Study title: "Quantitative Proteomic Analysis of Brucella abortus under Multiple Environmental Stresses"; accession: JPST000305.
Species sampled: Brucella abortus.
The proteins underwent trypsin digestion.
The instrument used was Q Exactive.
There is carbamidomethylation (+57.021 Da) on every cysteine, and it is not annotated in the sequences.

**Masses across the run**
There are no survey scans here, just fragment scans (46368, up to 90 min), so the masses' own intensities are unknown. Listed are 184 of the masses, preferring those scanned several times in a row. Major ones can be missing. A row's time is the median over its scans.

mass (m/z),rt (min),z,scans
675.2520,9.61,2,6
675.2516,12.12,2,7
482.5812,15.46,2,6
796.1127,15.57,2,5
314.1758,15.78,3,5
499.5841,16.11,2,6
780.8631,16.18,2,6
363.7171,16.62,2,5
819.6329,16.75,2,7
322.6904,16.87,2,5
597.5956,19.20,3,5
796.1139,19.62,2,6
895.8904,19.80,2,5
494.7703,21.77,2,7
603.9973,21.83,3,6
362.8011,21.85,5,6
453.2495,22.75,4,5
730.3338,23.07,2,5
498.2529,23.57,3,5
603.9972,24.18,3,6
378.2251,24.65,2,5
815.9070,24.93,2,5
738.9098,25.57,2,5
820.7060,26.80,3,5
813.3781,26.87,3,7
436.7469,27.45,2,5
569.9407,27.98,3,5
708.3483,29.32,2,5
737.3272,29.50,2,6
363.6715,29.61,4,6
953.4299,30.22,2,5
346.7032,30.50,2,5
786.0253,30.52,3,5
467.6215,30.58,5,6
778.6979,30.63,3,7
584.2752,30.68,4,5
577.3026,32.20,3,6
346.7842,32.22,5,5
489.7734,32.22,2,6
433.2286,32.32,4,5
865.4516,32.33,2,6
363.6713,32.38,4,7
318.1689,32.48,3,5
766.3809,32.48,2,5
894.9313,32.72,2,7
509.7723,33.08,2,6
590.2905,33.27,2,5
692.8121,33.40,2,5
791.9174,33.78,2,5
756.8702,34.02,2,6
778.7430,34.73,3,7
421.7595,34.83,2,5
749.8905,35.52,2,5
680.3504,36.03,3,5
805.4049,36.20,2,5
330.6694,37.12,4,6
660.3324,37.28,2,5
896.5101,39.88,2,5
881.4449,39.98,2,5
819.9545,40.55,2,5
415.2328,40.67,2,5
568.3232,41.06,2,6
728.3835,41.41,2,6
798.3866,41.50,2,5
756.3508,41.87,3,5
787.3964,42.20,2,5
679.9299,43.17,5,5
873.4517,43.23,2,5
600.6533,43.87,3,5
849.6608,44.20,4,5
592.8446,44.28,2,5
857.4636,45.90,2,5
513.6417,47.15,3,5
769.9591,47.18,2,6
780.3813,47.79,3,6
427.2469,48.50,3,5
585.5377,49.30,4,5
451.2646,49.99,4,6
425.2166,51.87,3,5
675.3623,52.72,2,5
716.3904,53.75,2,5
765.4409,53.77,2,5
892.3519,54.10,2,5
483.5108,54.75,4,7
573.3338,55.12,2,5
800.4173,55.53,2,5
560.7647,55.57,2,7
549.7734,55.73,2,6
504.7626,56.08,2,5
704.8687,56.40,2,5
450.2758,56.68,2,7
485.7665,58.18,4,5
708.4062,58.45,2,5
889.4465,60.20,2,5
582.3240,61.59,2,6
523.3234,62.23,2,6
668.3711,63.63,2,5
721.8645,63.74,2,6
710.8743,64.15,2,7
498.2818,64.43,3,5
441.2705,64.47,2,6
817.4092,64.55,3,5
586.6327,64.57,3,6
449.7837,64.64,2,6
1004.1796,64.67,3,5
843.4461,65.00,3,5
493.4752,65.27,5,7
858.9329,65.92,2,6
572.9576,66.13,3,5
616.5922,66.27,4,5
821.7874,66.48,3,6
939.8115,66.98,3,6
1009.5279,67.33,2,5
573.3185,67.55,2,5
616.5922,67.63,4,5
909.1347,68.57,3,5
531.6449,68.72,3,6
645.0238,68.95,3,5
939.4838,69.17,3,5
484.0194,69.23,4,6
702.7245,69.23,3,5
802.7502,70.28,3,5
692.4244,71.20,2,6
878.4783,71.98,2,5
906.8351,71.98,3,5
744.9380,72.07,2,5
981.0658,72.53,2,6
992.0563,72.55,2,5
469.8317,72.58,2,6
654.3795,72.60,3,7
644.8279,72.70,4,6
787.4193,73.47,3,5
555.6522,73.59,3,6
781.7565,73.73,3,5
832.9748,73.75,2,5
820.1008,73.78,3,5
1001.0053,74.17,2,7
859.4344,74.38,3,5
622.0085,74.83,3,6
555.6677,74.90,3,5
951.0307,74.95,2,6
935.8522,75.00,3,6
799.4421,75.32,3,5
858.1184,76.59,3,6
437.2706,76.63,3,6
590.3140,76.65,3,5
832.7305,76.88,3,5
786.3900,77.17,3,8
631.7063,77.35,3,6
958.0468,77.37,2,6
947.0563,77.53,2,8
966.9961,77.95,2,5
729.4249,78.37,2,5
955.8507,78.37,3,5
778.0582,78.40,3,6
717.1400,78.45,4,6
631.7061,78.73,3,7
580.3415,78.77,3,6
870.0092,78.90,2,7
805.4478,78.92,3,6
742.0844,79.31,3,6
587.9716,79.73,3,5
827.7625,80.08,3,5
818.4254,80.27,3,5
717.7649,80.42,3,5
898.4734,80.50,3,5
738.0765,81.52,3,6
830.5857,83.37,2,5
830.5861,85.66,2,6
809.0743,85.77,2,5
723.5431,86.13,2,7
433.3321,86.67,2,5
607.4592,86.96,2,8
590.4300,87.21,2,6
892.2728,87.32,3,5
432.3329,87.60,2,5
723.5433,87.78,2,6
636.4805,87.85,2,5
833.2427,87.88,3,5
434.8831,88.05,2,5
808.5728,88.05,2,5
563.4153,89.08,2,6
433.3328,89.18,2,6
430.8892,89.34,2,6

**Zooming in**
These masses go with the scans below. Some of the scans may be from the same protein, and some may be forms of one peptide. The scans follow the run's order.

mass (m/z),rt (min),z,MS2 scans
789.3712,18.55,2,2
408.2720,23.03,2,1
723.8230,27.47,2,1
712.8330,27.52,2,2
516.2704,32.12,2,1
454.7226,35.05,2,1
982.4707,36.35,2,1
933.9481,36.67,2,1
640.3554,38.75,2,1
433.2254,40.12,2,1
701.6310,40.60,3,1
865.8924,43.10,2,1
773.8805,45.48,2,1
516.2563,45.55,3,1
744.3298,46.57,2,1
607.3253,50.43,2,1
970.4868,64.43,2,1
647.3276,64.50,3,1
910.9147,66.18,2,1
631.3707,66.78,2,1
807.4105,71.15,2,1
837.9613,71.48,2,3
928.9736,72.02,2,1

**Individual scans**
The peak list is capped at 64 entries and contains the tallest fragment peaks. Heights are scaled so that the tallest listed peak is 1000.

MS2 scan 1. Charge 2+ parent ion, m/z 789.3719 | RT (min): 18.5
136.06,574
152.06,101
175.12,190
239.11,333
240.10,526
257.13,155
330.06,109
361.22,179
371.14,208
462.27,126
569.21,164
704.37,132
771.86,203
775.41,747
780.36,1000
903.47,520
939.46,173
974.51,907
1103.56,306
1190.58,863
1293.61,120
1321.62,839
Candidates: {"QQMSEAQANQTSVR": 0.99}
Assigned peaks: {"y1": 175.12, "b2-H2O": 239.11, "b2-NH3": 240.10, "b2": 257.13, "y3": 361.22, "b3-NH3": 371.14, "y4": 462.27, "y6": 704.37, "y7": 775.41, "parent-H2O++": 780.36, "y8": 903.47, "y9": 974.51, "y10": 1103.56, "y11": 1190.58, "y12": 1321.62}

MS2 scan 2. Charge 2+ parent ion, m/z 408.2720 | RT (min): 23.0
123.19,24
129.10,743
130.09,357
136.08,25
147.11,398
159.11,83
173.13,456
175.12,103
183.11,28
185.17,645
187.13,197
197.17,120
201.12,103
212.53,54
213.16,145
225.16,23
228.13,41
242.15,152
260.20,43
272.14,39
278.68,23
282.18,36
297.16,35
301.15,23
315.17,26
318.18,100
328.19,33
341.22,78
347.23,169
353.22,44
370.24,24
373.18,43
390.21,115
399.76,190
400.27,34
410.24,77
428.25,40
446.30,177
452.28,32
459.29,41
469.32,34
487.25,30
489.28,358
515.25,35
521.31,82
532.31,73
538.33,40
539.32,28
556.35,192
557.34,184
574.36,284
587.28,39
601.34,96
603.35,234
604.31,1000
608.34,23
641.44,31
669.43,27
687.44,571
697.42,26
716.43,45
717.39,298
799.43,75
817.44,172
Candidates: {"KLAIKDK": 0.30, "none of these": 0.70}
Assigned peaks: {"y1-H2O": 129.10, "y1-NH3": 130.09, "y1": 147.11, "b2-NH3": 225.16, "y5-H2O++": 278.68, "parent-NH3++": 399.76, "AIKD internal": 428.25, "y5-H2O": 556.35, "y5-NH3": 557.34, "y5": 574.36, "a6": 641.44, "b6": 669.43, "y6": 687.44}
Probable co-eluting peptide: VLDVTNR/2 at m/z 408.73, with y1 175.12, b2 213.16, b3 328.19, y3 390.21, y4 489.28, y5 604.31, y6 717.39

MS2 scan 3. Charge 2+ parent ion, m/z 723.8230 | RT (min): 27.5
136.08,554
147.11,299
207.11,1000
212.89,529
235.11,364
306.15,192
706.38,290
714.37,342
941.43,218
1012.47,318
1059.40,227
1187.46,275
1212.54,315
Candidates: {"AYAEAGSEEEQLK, carrying a sodium ion in place of a proton (+21.982 Da) at an undetermined site": 0.90}
Assigned peaks: {"immonium Y": 136.08, "y1": 147.11, "a2": 207.11, "b2": 235.11, "b3": 306.15, "y8": 941.43, "y9": 1012.47, "b10": 1059.40, "b11": 1187.46, "y11": 1212.54}

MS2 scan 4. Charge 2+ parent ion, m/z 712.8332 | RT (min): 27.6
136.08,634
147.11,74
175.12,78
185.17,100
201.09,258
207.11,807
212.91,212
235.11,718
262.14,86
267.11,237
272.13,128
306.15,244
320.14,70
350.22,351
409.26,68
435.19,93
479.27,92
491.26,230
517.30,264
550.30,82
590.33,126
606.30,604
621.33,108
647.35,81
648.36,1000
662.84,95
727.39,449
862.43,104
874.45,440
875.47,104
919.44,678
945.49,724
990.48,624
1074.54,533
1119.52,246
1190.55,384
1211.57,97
Relative to scan 3, this peptide measures about 21.98 Da lighter. Recurring here: scan 3's b2, b3 and y1. Moved by the same mass: that scan's y8 to 919.44, y9 to 990.48, y11 to 1190.55.
Candidates: {"AYAEAGSEEEQLK": 0.99}
Assigned peaks: {"immonium Y": 136.08, "y1": 147.11, "AE internal": 201.09, "a2": 207.11, "b2": 235.11, "AEA internal": 272.13, "b3": 306.15, "b4": 435.19, "y4": 517.30, "y7": 862.43, "y8": 919.44, "y9": 990.48, "y10": 1119.52, "y11": 1190.55}

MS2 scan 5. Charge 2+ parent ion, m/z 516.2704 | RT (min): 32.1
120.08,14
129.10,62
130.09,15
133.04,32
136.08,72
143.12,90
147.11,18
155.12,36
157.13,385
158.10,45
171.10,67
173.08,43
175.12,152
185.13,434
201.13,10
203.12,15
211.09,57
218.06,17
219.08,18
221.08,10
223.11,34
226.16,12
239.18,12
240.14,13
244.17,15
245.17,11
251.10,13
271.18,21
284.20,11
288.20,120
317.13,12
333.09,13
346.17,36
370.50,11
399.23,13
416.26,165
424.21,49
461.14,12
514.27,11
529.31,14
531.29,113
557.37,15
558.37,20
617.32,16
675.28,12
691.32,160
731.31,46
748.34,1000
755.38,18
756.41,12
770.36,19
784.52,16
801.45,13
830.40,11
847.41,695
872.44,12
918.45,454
Candidates: {"IAVGCDQLR": 0.99}
Assigned peaks: {"immonium C(cam)": 133.04, "a2": 157.13, "y1": 175.12, "b2": 185.13, "GC internal": 218.06, "y2-NH3": 271.18, "b3": 284.20, "y2": 288.20, "VGC internal": 317.13, "GCD internal": 333.09, "y5++": 346.17, "y3-NH3": 399.23, "y3": 416.26, "y7++": 424.21, "y4-NH3": 514.27, "y4": 531.29, "y5": 691.32, "y6-NH3": 731.31, "y6": 748.34, "y7": 847.41, "y8": 918.45}

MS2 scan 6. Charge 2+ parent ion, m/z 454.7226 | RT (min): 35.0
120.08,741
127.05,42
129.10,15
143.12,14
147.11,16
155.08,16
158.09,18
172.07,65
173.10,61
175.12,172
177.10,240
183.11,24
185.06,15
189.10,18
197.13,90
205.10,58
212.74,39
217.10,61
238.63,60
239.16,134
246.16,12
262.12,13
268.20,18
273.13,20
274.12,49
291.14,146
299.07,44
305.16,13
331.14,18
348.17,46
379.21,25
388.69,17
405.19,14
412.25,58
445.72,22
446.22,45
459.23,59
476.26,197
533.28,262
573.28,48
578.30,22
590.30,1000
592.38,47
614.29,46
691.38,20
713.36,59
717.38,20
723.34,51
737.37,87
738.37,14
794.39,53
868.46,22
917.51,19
Candidates: {"GGGFGGPGFR": 0.99}
Assigned peaks: {"immonium F": 120.08, "GP internal": 155.08, "y1-NH3": 158.09, "b3": 172.07, "GF-CO internal": 177.10, "GF internal": 205.10, "GGF internal": 262.12, "y2-NH3": 305.16, "y3": 379.21, "parent-H2O++": 445.72, "y4-NH3": 459.23, "y4": 476.26, "y5": 533.28, "y6-NH3": 573.28, "y6": 590.30, "y7": 737.37, "y8": 794.39}

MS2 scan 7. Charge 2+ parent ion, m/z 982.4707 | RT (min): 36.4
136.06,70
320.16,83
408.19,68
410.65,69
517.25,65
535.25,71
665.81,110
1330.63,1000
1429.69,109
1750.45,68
Candidates: {"SQGYVVPESFNHGTSAQR": 0.60, "none of these": 0.40}
Assigned peaks: {"GYV internal": 320.16, "b5-H2O": 517.25, "b5": 535.25, "y12++": 665.81, "y12": 1330.63, "y13": 1429.69}

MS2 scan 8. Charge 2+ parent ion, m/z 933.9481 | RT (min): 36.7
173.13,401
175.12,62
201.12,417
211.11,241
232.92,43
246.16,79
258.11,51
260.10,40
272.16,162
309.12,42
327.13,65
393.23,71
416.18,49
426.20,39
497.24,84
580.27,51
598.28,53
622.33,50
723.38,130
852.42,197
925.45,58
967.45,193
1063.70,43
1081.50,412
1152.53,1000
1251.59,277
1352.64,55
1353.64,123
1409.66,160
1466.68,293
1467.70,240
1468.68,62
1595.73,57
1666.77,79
Candidates: {"TVAEGGTVANDETTQFAR": 0.99}
Assigned peaks: {"a2": 173.13, "y1": 175.12, "y2": 246.16, "AEG internal": 258.11, "b3": 272.16, "y3": 393.23, "b6-H2O": 497.24, "b7-H2O": 598.28, "y5": 622.33, "y6": 723.38, "y7": 852.42, "y8": 967.45, "y9": 1081.50, "y10": 1152.53, "y11": 1251.59, "y12": 1352.64, "y13": 1409.66, "y14": 1466.68, "y15": 1595.73, "y16": 1666.77}

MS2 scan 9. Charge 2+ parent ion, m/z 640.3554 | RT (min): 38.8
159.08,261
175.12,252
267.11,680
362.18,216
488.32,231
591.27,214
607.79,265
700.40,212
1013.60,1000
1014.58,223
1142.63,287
Candidates: {"HELVTPSLVER": 0.90}
Assigned peaks: {"y1": 175.12, "b2": 267.11, "b3-H2O": 362.18, "y6": 700.40, "y9": 1013.60, "y10": 1142.63}

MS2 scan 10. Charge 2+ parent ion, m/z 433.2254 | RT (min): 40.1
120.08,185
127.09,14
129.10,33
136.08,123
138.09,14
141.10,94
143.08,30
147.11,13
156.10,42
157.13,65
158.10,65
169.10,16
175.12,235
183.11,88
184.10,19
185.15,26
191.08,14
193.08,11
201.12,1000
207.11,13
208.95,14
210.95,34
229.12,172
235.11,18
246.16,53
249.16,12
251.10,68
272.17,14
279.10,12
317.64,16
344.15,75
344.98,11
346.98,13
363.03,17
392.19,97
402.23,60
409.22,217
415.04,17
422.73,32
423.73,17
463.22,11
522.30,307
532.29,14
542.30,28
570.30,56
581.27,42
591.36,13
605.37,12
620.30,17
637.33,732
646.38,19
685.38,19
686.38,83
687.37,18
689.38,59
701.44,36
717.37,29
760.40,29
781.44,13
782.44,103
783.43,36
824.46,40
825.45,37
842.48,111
Candidates: {"DLDIYAR": 0.99}
Assigned peaks: {"immonium Y": 136.08, "y1": 175.12, "a2": 201.12, "YA-CO internal": 207.11, "b2": 229.12, "YA internal": 235.11, "y2": 246.16, "b3": 344.15, "y3-NH3": 392.19, "y3": 409.22, "DIYA internal": 463.22, "y4": 522.30, "y5": 637.33}

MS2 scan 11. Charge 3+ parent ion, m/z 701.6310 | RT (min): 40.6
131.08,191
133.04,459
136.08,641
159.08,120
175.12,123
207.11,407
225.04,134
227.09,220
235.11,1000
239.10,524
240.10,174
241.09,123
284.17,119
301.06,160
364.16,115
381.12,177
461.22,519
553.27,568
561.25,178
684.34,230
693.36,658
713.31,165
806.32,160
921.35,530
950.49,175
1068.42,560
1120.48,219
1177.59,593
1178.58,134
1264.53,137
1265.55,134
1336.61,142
Candidates: {"SACGYASAASGPFYCPGDHK": 0.90}
Assigned peaks: {"a2": 131.08, "immonium C(cam)": 133.04, "immonium Y": 136.08, "b2": 159.08, "y2": 284.17, "CGY internal": 381.12, "y5": 553.27, "y6": 713.31, "y9": 1120.48, "y11": 1264.53}

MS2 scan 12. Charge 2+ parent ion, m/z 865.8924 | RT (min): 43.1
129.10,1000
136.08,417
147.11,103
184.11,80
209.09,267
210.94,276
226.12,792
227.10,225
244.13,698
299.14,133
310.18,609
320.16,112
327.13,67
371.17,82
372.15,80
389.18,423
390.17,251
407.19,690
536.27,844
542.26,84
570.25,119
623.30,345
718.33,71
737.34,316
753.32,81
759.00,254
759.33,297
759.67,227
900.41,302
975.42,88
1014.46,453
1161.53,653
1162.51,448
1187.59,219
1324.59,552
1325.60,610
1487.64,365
Candidates: {"DKYYFNYNSPEYK": 0.99}
Assigned peaks: {"y1-H2O": 129.10, "immonium Y": 136.08, "y1": 147.11, "b2-H2O": 226.12, "b2-NH3": 227.10, "b2": 244.13, "NSP internal": 299.14, "y2": 310.18, "YY internal": 327.13, "b3-H2O": 389.18, "b3-NH3": 390.17, "b3": 407.19, "y4": 536.27, "a4": 542.26, "b4": 570.25, "y5": 623.30, "y6": 737.34, "y7": 900.41, "y8": 1014.46, "y9": 1161.53, "y10": 1324.59, "y10 isotope": 1325.60, "y11": 1487.64}

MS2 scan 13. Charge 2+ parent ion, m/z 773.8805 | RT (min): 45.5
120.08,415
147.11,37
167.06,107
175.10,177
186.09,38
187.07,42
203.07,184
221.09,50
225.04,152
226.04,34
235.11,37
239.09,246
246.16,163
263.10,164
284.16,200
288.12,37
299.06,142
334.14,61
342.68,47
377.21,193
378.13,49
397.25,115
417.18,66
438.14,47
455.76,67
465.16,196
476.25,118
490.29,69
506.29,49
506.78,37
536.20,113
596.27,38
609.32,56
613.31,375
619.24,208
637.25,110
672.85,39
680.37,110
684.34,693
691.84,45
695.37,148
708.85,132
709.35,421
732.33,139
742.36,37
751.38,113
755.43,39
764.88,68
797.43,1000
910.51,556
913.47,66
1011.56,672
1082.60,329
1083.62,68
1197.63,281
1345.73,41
Candidates: {"SDFDATIIAHTEAR": 0.99}
Assigned peaks: {"immonium F": 120.08, "DA internal": 187.07, "b2": 203.07, "DF-CO internal": 235.11, "y2": 246.16, "DF internal": 263.10, "DAT internal": 288.12, "FDA internal": 334.14, "DFD internal": 378.13, "y8++": 455.76, "b4": 465.16, "y4": 476.25, "y9++": 506.29, "b5": 536.20, "y5-NH3": 596.27, "y5": 613.31, "b6-H2O": 619.24, "b6": 637.25, "y12++": 672.85, "y6": 684.34, "b7-H2O": 732.33, "parent-H2O++": 764.88, "y7": 797.43, "y8": 910.51, "y9": 1011.56, "y10": 1082.60, "y11": 1197.63}

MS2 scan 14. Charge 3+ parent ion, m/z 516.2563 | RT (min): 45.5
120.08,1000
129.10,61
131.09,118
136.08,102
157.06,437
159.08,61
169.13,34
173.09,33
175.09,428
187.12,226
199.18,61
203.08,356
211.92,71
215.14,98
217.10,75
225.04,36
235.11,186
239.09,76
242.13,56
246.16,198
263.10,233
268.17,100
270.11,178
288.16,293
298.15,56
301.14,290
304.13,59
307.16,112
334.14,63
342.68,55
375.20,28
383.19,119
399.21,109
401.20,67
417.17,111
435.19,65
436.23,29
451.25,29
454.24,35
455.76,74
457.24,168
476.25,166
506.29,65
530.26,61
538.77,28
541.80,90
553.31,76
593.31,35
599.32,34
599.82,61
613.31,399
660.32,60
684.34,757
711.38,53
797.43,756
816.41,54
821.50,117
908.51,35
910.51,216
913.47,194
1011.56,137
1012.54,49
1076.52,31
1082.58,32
Same neutral mass as scan 13, at another charge and at about the same time. Recurring here: scan 13's y4, y5, y6, y7, y8, y8++, y9 and y9++.
Candidates: {"SDFDATIIAHTEAR": 0.98}
Assigned peaks: {"immonium F": 120.08, "AT internal": 173.09, "TI internal": 215.14, "DF-CO internal": 235.11, "y2": 246.16, "DF internal": 263.10, "y5-H2O++": 298.15, "y5++": 307.16, "FDA internal": 334.14, "y6++": 342.68, "y3": 375.20, "DATI internal": 401.20, "FDAT internal": 435.19, "y8++": 455.76, "y4": 476.25, "y9++": 506.29, "y10++": 541.80, "y11++": 599.32, "y5": 613.31, "y6": 684.34, "y7": 797.43, "y8": 910.51, "y9": 1011.56}

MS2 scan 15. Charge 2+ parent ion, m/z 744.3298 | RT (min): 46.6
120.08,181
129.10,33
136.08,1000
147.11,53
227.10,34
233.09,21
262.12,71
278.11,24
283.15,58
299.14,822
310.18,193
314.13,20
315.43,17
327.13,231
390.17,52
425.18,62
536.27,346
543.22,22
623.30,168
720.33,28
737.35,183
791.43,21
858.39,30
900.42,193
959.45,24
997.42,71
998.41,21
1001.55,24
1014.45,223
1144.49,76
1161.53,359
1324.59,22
Against scan 12, this peptide measures about 243.13 Da lighter. Recurring here: that scan's y2, y4, y5, y6, y7, y8, y9 and y10. Shifted by that mass: scan 12's b4 to 327.13 (b2 here).
Candidates: {"YYFNYNSPEYK": 0.99}
Assigned peaks: {"immonium F": 120.08, "y1-H2O": 129.10, "immonium Y": 136.08, "y1": 147.11, "PE internal": 227.10, "FN internal": 262.12, "NY internal": 278.11, "a2": 299.14, "y2": 310.18, "SPE internal": 314.13, "b2": 327.13, "PEY internal": 390.17, "YFN internal": 425.18, "y4": 536.27, "y5": 623.30, "y6": 737.35, "y7": 900.42, "y8-NH3": 997.42, "y8": 1014.45, "y9-NH3": 1144.49, "y9": 1161.53, "y10": 1324.59}

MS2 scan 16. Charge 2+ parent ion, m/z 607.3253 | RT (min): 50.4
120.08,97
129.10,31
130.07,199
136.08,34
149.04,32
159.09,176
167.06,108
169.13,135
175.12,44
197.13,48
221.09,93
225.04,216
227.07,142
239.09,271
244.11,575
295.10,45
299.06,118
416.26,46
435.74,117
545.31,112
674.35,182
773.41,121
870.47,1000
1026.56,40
Candidates: none found

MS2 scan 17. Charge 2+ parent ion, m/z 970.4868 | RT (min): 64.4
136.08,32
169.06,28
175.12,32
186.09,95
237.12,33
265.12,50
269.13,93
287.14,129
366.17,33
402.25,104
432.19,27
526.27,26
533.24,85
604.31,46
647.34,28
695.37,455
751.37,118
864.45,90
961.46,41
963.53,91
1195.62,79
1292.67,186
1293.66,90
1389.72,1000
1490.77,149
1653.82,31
Candidates: {"GQTYTPPTMVLFSDQVR": 0.99}
Assigned peaks: {"immonium Y": 136.08, "b2-NH3": 169.06, "y1": 175.12, "b2": 186.09, "TY-CO internal": 237.12, "TY internal": 265.12, "b3-H2O": 269.13, "b3": 287.14, "TYT internal": 366.17, "y3": 402.25, "b4-H2O": 432.19, "PPTMV internal": 526.27, "b5-H2O": 533.24, "y5": 604.31, "y12++": 695.37, "y6": 751.37, "y7": 864.45, "y8": 963.53, "y10": 1195.62, "y11": 1292.67, "y12": 1389.72, "y13": 1490.77, "y14": 1653.82}

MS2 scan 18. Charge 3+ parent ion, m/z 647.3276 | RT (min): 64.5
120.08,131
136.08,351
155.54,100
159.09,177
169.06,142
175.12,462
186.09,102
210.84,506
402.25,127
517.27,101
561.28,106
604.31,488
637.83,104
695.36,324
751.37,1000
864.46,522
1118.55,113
The same neutral mass as scan 17, in a different charge state and at about the same time. Shared peaks include scan 17's b2, y1, y3, y5, y6, y7 and y12++.
Candidates: {"GQTYTPPTMVLFSDQVR": 0.99}
Assigned peaks: {"immonium F": 120.08, "immonium Y": 136.08, "b2-NH3": 169.06, "y1": 175.12, "b2": 186.09, "y3": 402.25, "y4": 517.27, "y5": 604.31, "y11-H2O++": 637.83, "y12++": 695.36, "y6": 751.37, "y7": 864.46}

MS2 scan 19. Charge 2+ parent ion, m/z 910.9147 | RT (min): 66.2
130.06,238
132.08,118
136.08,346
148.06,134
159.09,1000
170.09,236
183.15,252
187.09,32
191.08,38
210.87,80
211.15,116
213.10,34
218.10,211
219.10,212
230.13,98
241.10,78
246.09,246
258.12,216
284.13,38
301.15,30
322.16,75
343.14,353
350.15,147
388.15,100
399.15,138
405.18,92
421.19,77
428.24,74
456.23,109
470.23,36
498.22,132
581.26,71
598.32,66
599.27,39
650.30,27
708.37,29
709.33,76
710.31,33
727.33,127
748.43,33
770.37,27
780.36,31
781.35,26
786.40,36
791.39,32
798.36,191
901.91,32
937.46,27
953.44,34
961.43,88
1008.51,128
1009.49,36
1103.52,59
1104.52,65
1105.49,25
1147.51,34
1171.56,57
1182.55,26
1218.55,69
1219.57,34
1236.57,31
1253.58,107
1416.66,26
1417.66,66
Candidates: {"NMPIPADDVTQAYWAE": 0.99}
Assigned peaks: {"immonium Y": 136.08, "y1": 148.06, "immonium W": 159.09, "PI-CO internal": 183.15, "PI internal": 211.15, "a2": 218.10, "y2": 219.10, "WA-CO internal": 230.13, "b2": 246.09, "WA internal": 258.12, "PAD internal": 284.13, "TQA internal": 301.15, "YW-CO internal": 322.16, "b3": 343.14, "YW internal": 350.15, "PADD internal": 399.15, "y3": 405.18, "AYW internal": 421.19, "a4": 428.24, "b4": 456.23, "PADDV internal": 498.22, "PADDVT internal": 599.27, "parent-H2O++": 901.91, "b9": 953.44, "b11": 1182.55, "b12-NH3": 1236.57, "b12": 1253.58, "b13": 1416.66}

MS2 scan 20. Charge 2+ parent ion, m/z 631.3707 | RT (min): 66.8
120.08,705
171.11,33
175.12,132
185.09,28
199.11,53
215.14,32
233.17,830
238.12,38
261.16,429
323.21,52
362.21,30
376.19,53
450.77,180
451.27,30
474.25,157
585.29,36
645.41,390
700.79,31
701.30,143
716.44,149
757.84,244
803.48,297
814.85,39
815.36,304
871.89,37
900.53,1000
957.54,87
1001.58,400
Candidates: {"FITPSAPLLFR": 0.99}
Assigned peaks: {"immonium F": 120.08, "TP-CO internal": 171.11, "y1": 175.12, "PS internal": 185.09, "TP internal": 199.11, "IT internal": 215.14, "a2": 233.17, "b2": 261.16, "y5++": 323.21, "b3": 362.21, "y8++": 450.77, "y5": 645.41, "y6": 716.44, "y7": 803.48, "y8": 900.53, "y9": 1001.58}

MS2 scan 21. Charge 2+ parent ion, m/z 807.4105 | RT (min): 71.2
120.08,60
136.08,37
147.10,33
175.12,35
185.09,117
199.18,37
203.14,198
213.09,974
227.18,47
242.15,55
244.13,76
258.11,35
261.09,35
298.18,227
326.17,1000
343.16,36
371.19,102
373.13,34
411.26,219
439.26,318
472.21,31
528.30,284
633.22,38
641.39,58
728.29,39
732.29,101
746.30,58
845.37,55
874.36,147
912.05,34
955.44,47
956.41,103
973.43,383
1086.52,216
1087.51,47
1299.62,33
Candidates: {"LQEMEDQVIPDIIA": 0.99}
Assigned peaks: {"y2": 203.14, "b2": 242.15, "IPD internal": 326.17, "DQV internal": 343.16, "b3": 371.19, "EDQ internal": 373.13, "IPDI internal": 439.26, "EDQV internal": 472.21, "y5": 528.30, "y6": 641.39, "b6-H2O": 728.29, "b6": 746.30, "b7": 874.36, "b8-NH3": 956.41, "b8": 973.43, "b9": 1086.52}

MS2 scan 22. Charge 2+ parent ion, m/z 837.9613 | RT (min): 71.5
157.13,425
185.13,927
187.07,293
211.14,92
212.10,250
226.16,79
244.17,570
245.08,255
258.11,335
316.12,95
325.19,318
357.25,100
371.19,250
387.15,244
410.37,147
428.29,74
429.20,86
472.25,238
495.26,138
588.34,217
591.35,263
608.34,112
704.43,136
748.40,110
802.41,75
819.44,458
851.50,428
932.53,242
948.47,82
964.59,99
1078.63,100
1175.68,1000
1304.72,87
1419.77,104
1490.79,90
Candidates: {"LAADEPNIFLYALPK": 0.99}
Assigned peaks: {"a2": 157.13, "b2": 185.13, "AD internal": 187.07, "LP internal": 211.14, "PN internal": 212.10, "y2-H2O": 226.16, "y2": 244.17, "DE internal": 245.08, "AAD internal": 258.11, "ADE internal": 316.12, "PNI internal": 325.19, "y3": 357.25, "b4": 371.19, "AADE internal": 387.15, "y4": 428.29, "FLYA internal": 495.26, "y10++": 588.34, "y5": 591.35, "y6": 704.43, "PNIFLY internal": 748.40, "y7": 851.50, "y8": 964.59, "y9": 1078.63, "y10": 1175.68, "y11": 1304.72, "y12": 1419.77, "y13": 1490.79}

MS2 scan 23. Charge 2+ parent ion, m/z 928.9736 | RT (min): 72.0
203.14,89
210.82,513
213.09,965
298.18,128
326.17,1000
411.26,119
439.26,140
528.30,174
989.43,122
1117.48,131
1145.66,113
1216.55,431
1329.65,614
Compared with scan 21, the neutral mass is about 243.13 Da heavier. The peaks in common include scan 21's y2 and y5. Shifted by that mass: scan 21's b6 to 989.43 (b8 here), b7 to 1117.48 (b9 here), b8 to 1216.55 (b10 here), b9 to 1329.65 (b11 here).
Candidates: {"DKLQEMEDQVIPDIIA": 0.90}
Assigned peaks: {"y2": 203.14, "IPD internal": 326.17, "IPDI internal": 439.26, "y5": 528.30, "b8": 989.43, "b9": 1117.48, "b10": 1216.55, "b11": 1329.65}

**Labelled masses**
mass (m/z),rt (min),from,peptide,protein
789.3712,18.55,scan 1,QQMSEAQANQTSVR,Flagellar biosynthesis protein FlgM (Q57C27)
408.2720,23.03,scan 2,KLAIKDK (only a guess),"DUF465 domain-containing protein (Q57BD8), if the peptide is right"
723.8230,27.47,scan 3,"AYAEAGSEEEQLK, carrying a sodium ion in place of a proton (+21.982 Da) at an undetermined site","ABC transporter, periplasmic substrate-binding protein (Q576V0)"
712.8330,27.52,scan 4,AYAEAGSEEEQLK,"ABC transporter, periplasmic substrate-binding protein (Q576V0)"
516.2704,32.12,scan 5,IAVGCDQLR,DUF465 domain-containing protein (Q57BD8)
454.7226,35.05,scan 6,GGGFGGPGFR,Flagellar biosynthesis protein FlgM (Q57C27)
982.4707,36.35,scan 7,SQGYVVPESFNHGTSAQR (uncertain),"Flagellar biosynthesis protein FlgM (Q57C27), if the peptide is right"
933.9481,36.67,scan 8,TVAEGGTVANDETTQFAR,Flagellar biosynthesis protein FlgM (Q57C27)
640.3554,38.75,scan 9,HELVTPSLVER,FAS1-like dehydratase domain-containing protein (Q579S8)
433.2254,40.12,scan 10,DLDIYAR,"ABC transporter, periplasmic substrate-binding protein (Q576V0)"
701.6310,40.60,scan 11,SACGYASAASGPFYCPGDHK,Flagellar biosynthesis protein FlgM (Q57C27)
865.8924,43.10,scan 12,DKYYFNYNSPEYK,"ABC transporter, periplasmic substrate-binding protein (Q576V0)"
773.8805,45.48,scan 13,SDFDATIIAHTEAR,"ABC transporter, periplasmic substrate-binding protein (Q576V0)"
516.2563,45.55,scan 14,SDFDATIIAHTEAR,"ABC transporter, periplasmic substrate-binding protein (Q576V0)"
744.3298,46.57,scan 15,YYFNYNSPEYK,"ABC transporter, periplasmic substrate-binding protein (Q576V0)"
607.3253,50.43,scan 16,unknown,-
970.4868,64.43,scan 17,GQTYTPPTMVLFSDQVR,Flagellar biosynthesis protein FlgM (Q57C27)
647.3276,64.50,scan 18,GQTYTPPTMVLFSDQVR,Flagellar biosynthesis protein FlgM (Q57C27)
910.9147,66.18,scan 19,NMPIPADDVTQAYWAE,"ABC transporter, periplasmic substrate-binding protein (Q576V0)"
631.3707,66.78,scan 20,FITPSAPLLFR,FAS1-like dehydratase domain-containing protein (Q579S8)
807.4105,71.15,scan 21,LQEMEDQVIPDIIA,DUF465 domain-containing protein (Q57BD8)
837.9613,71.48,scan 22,LAADEPNIFLYALPK,"ABC transporter, periplasmic substrate-binding protein (Q576V0)"
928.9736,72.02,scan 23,DKLQEMEDQVIPDIIA,DUF465 domain-containing protein (Q57BD8)

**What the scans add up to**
- Scans 1, 6, 8, 11, 17 and 18: 5 peptides of Flagellar biosynthesis protein FlgM (BruAb1_1479, Q57C27). These scans cover residues 30-39, 88-105, 123-159 and 209-222 of its 308 residues. Scan 7 may belong here too.
- Scans 3, 4, 10, 12, 13, 14, 15, 19 and 22: 7 peptides of ABC transporter, periplasmic substrate-binding protein (BruAb2_0952, Q576V0). These scans cover residues 390-423, 428-440, 449-463 and 477-492 of its 492 residues.
- Scans 5, 21 and 23: 3 peptides of DUF465 domain-containing protein (BruAb1_1728, Q57BD8). These scans cover residues 31-39 and 52-67 of its 67 residues. Scan 2 may belong here too.
- Scans 9 and 20: 2 peptides of FAS1-like dehydratase domain-containing protein (BruAb2_0162, Q579S8). These scans cover residues 19-29 and 171-181 of its 278 residues.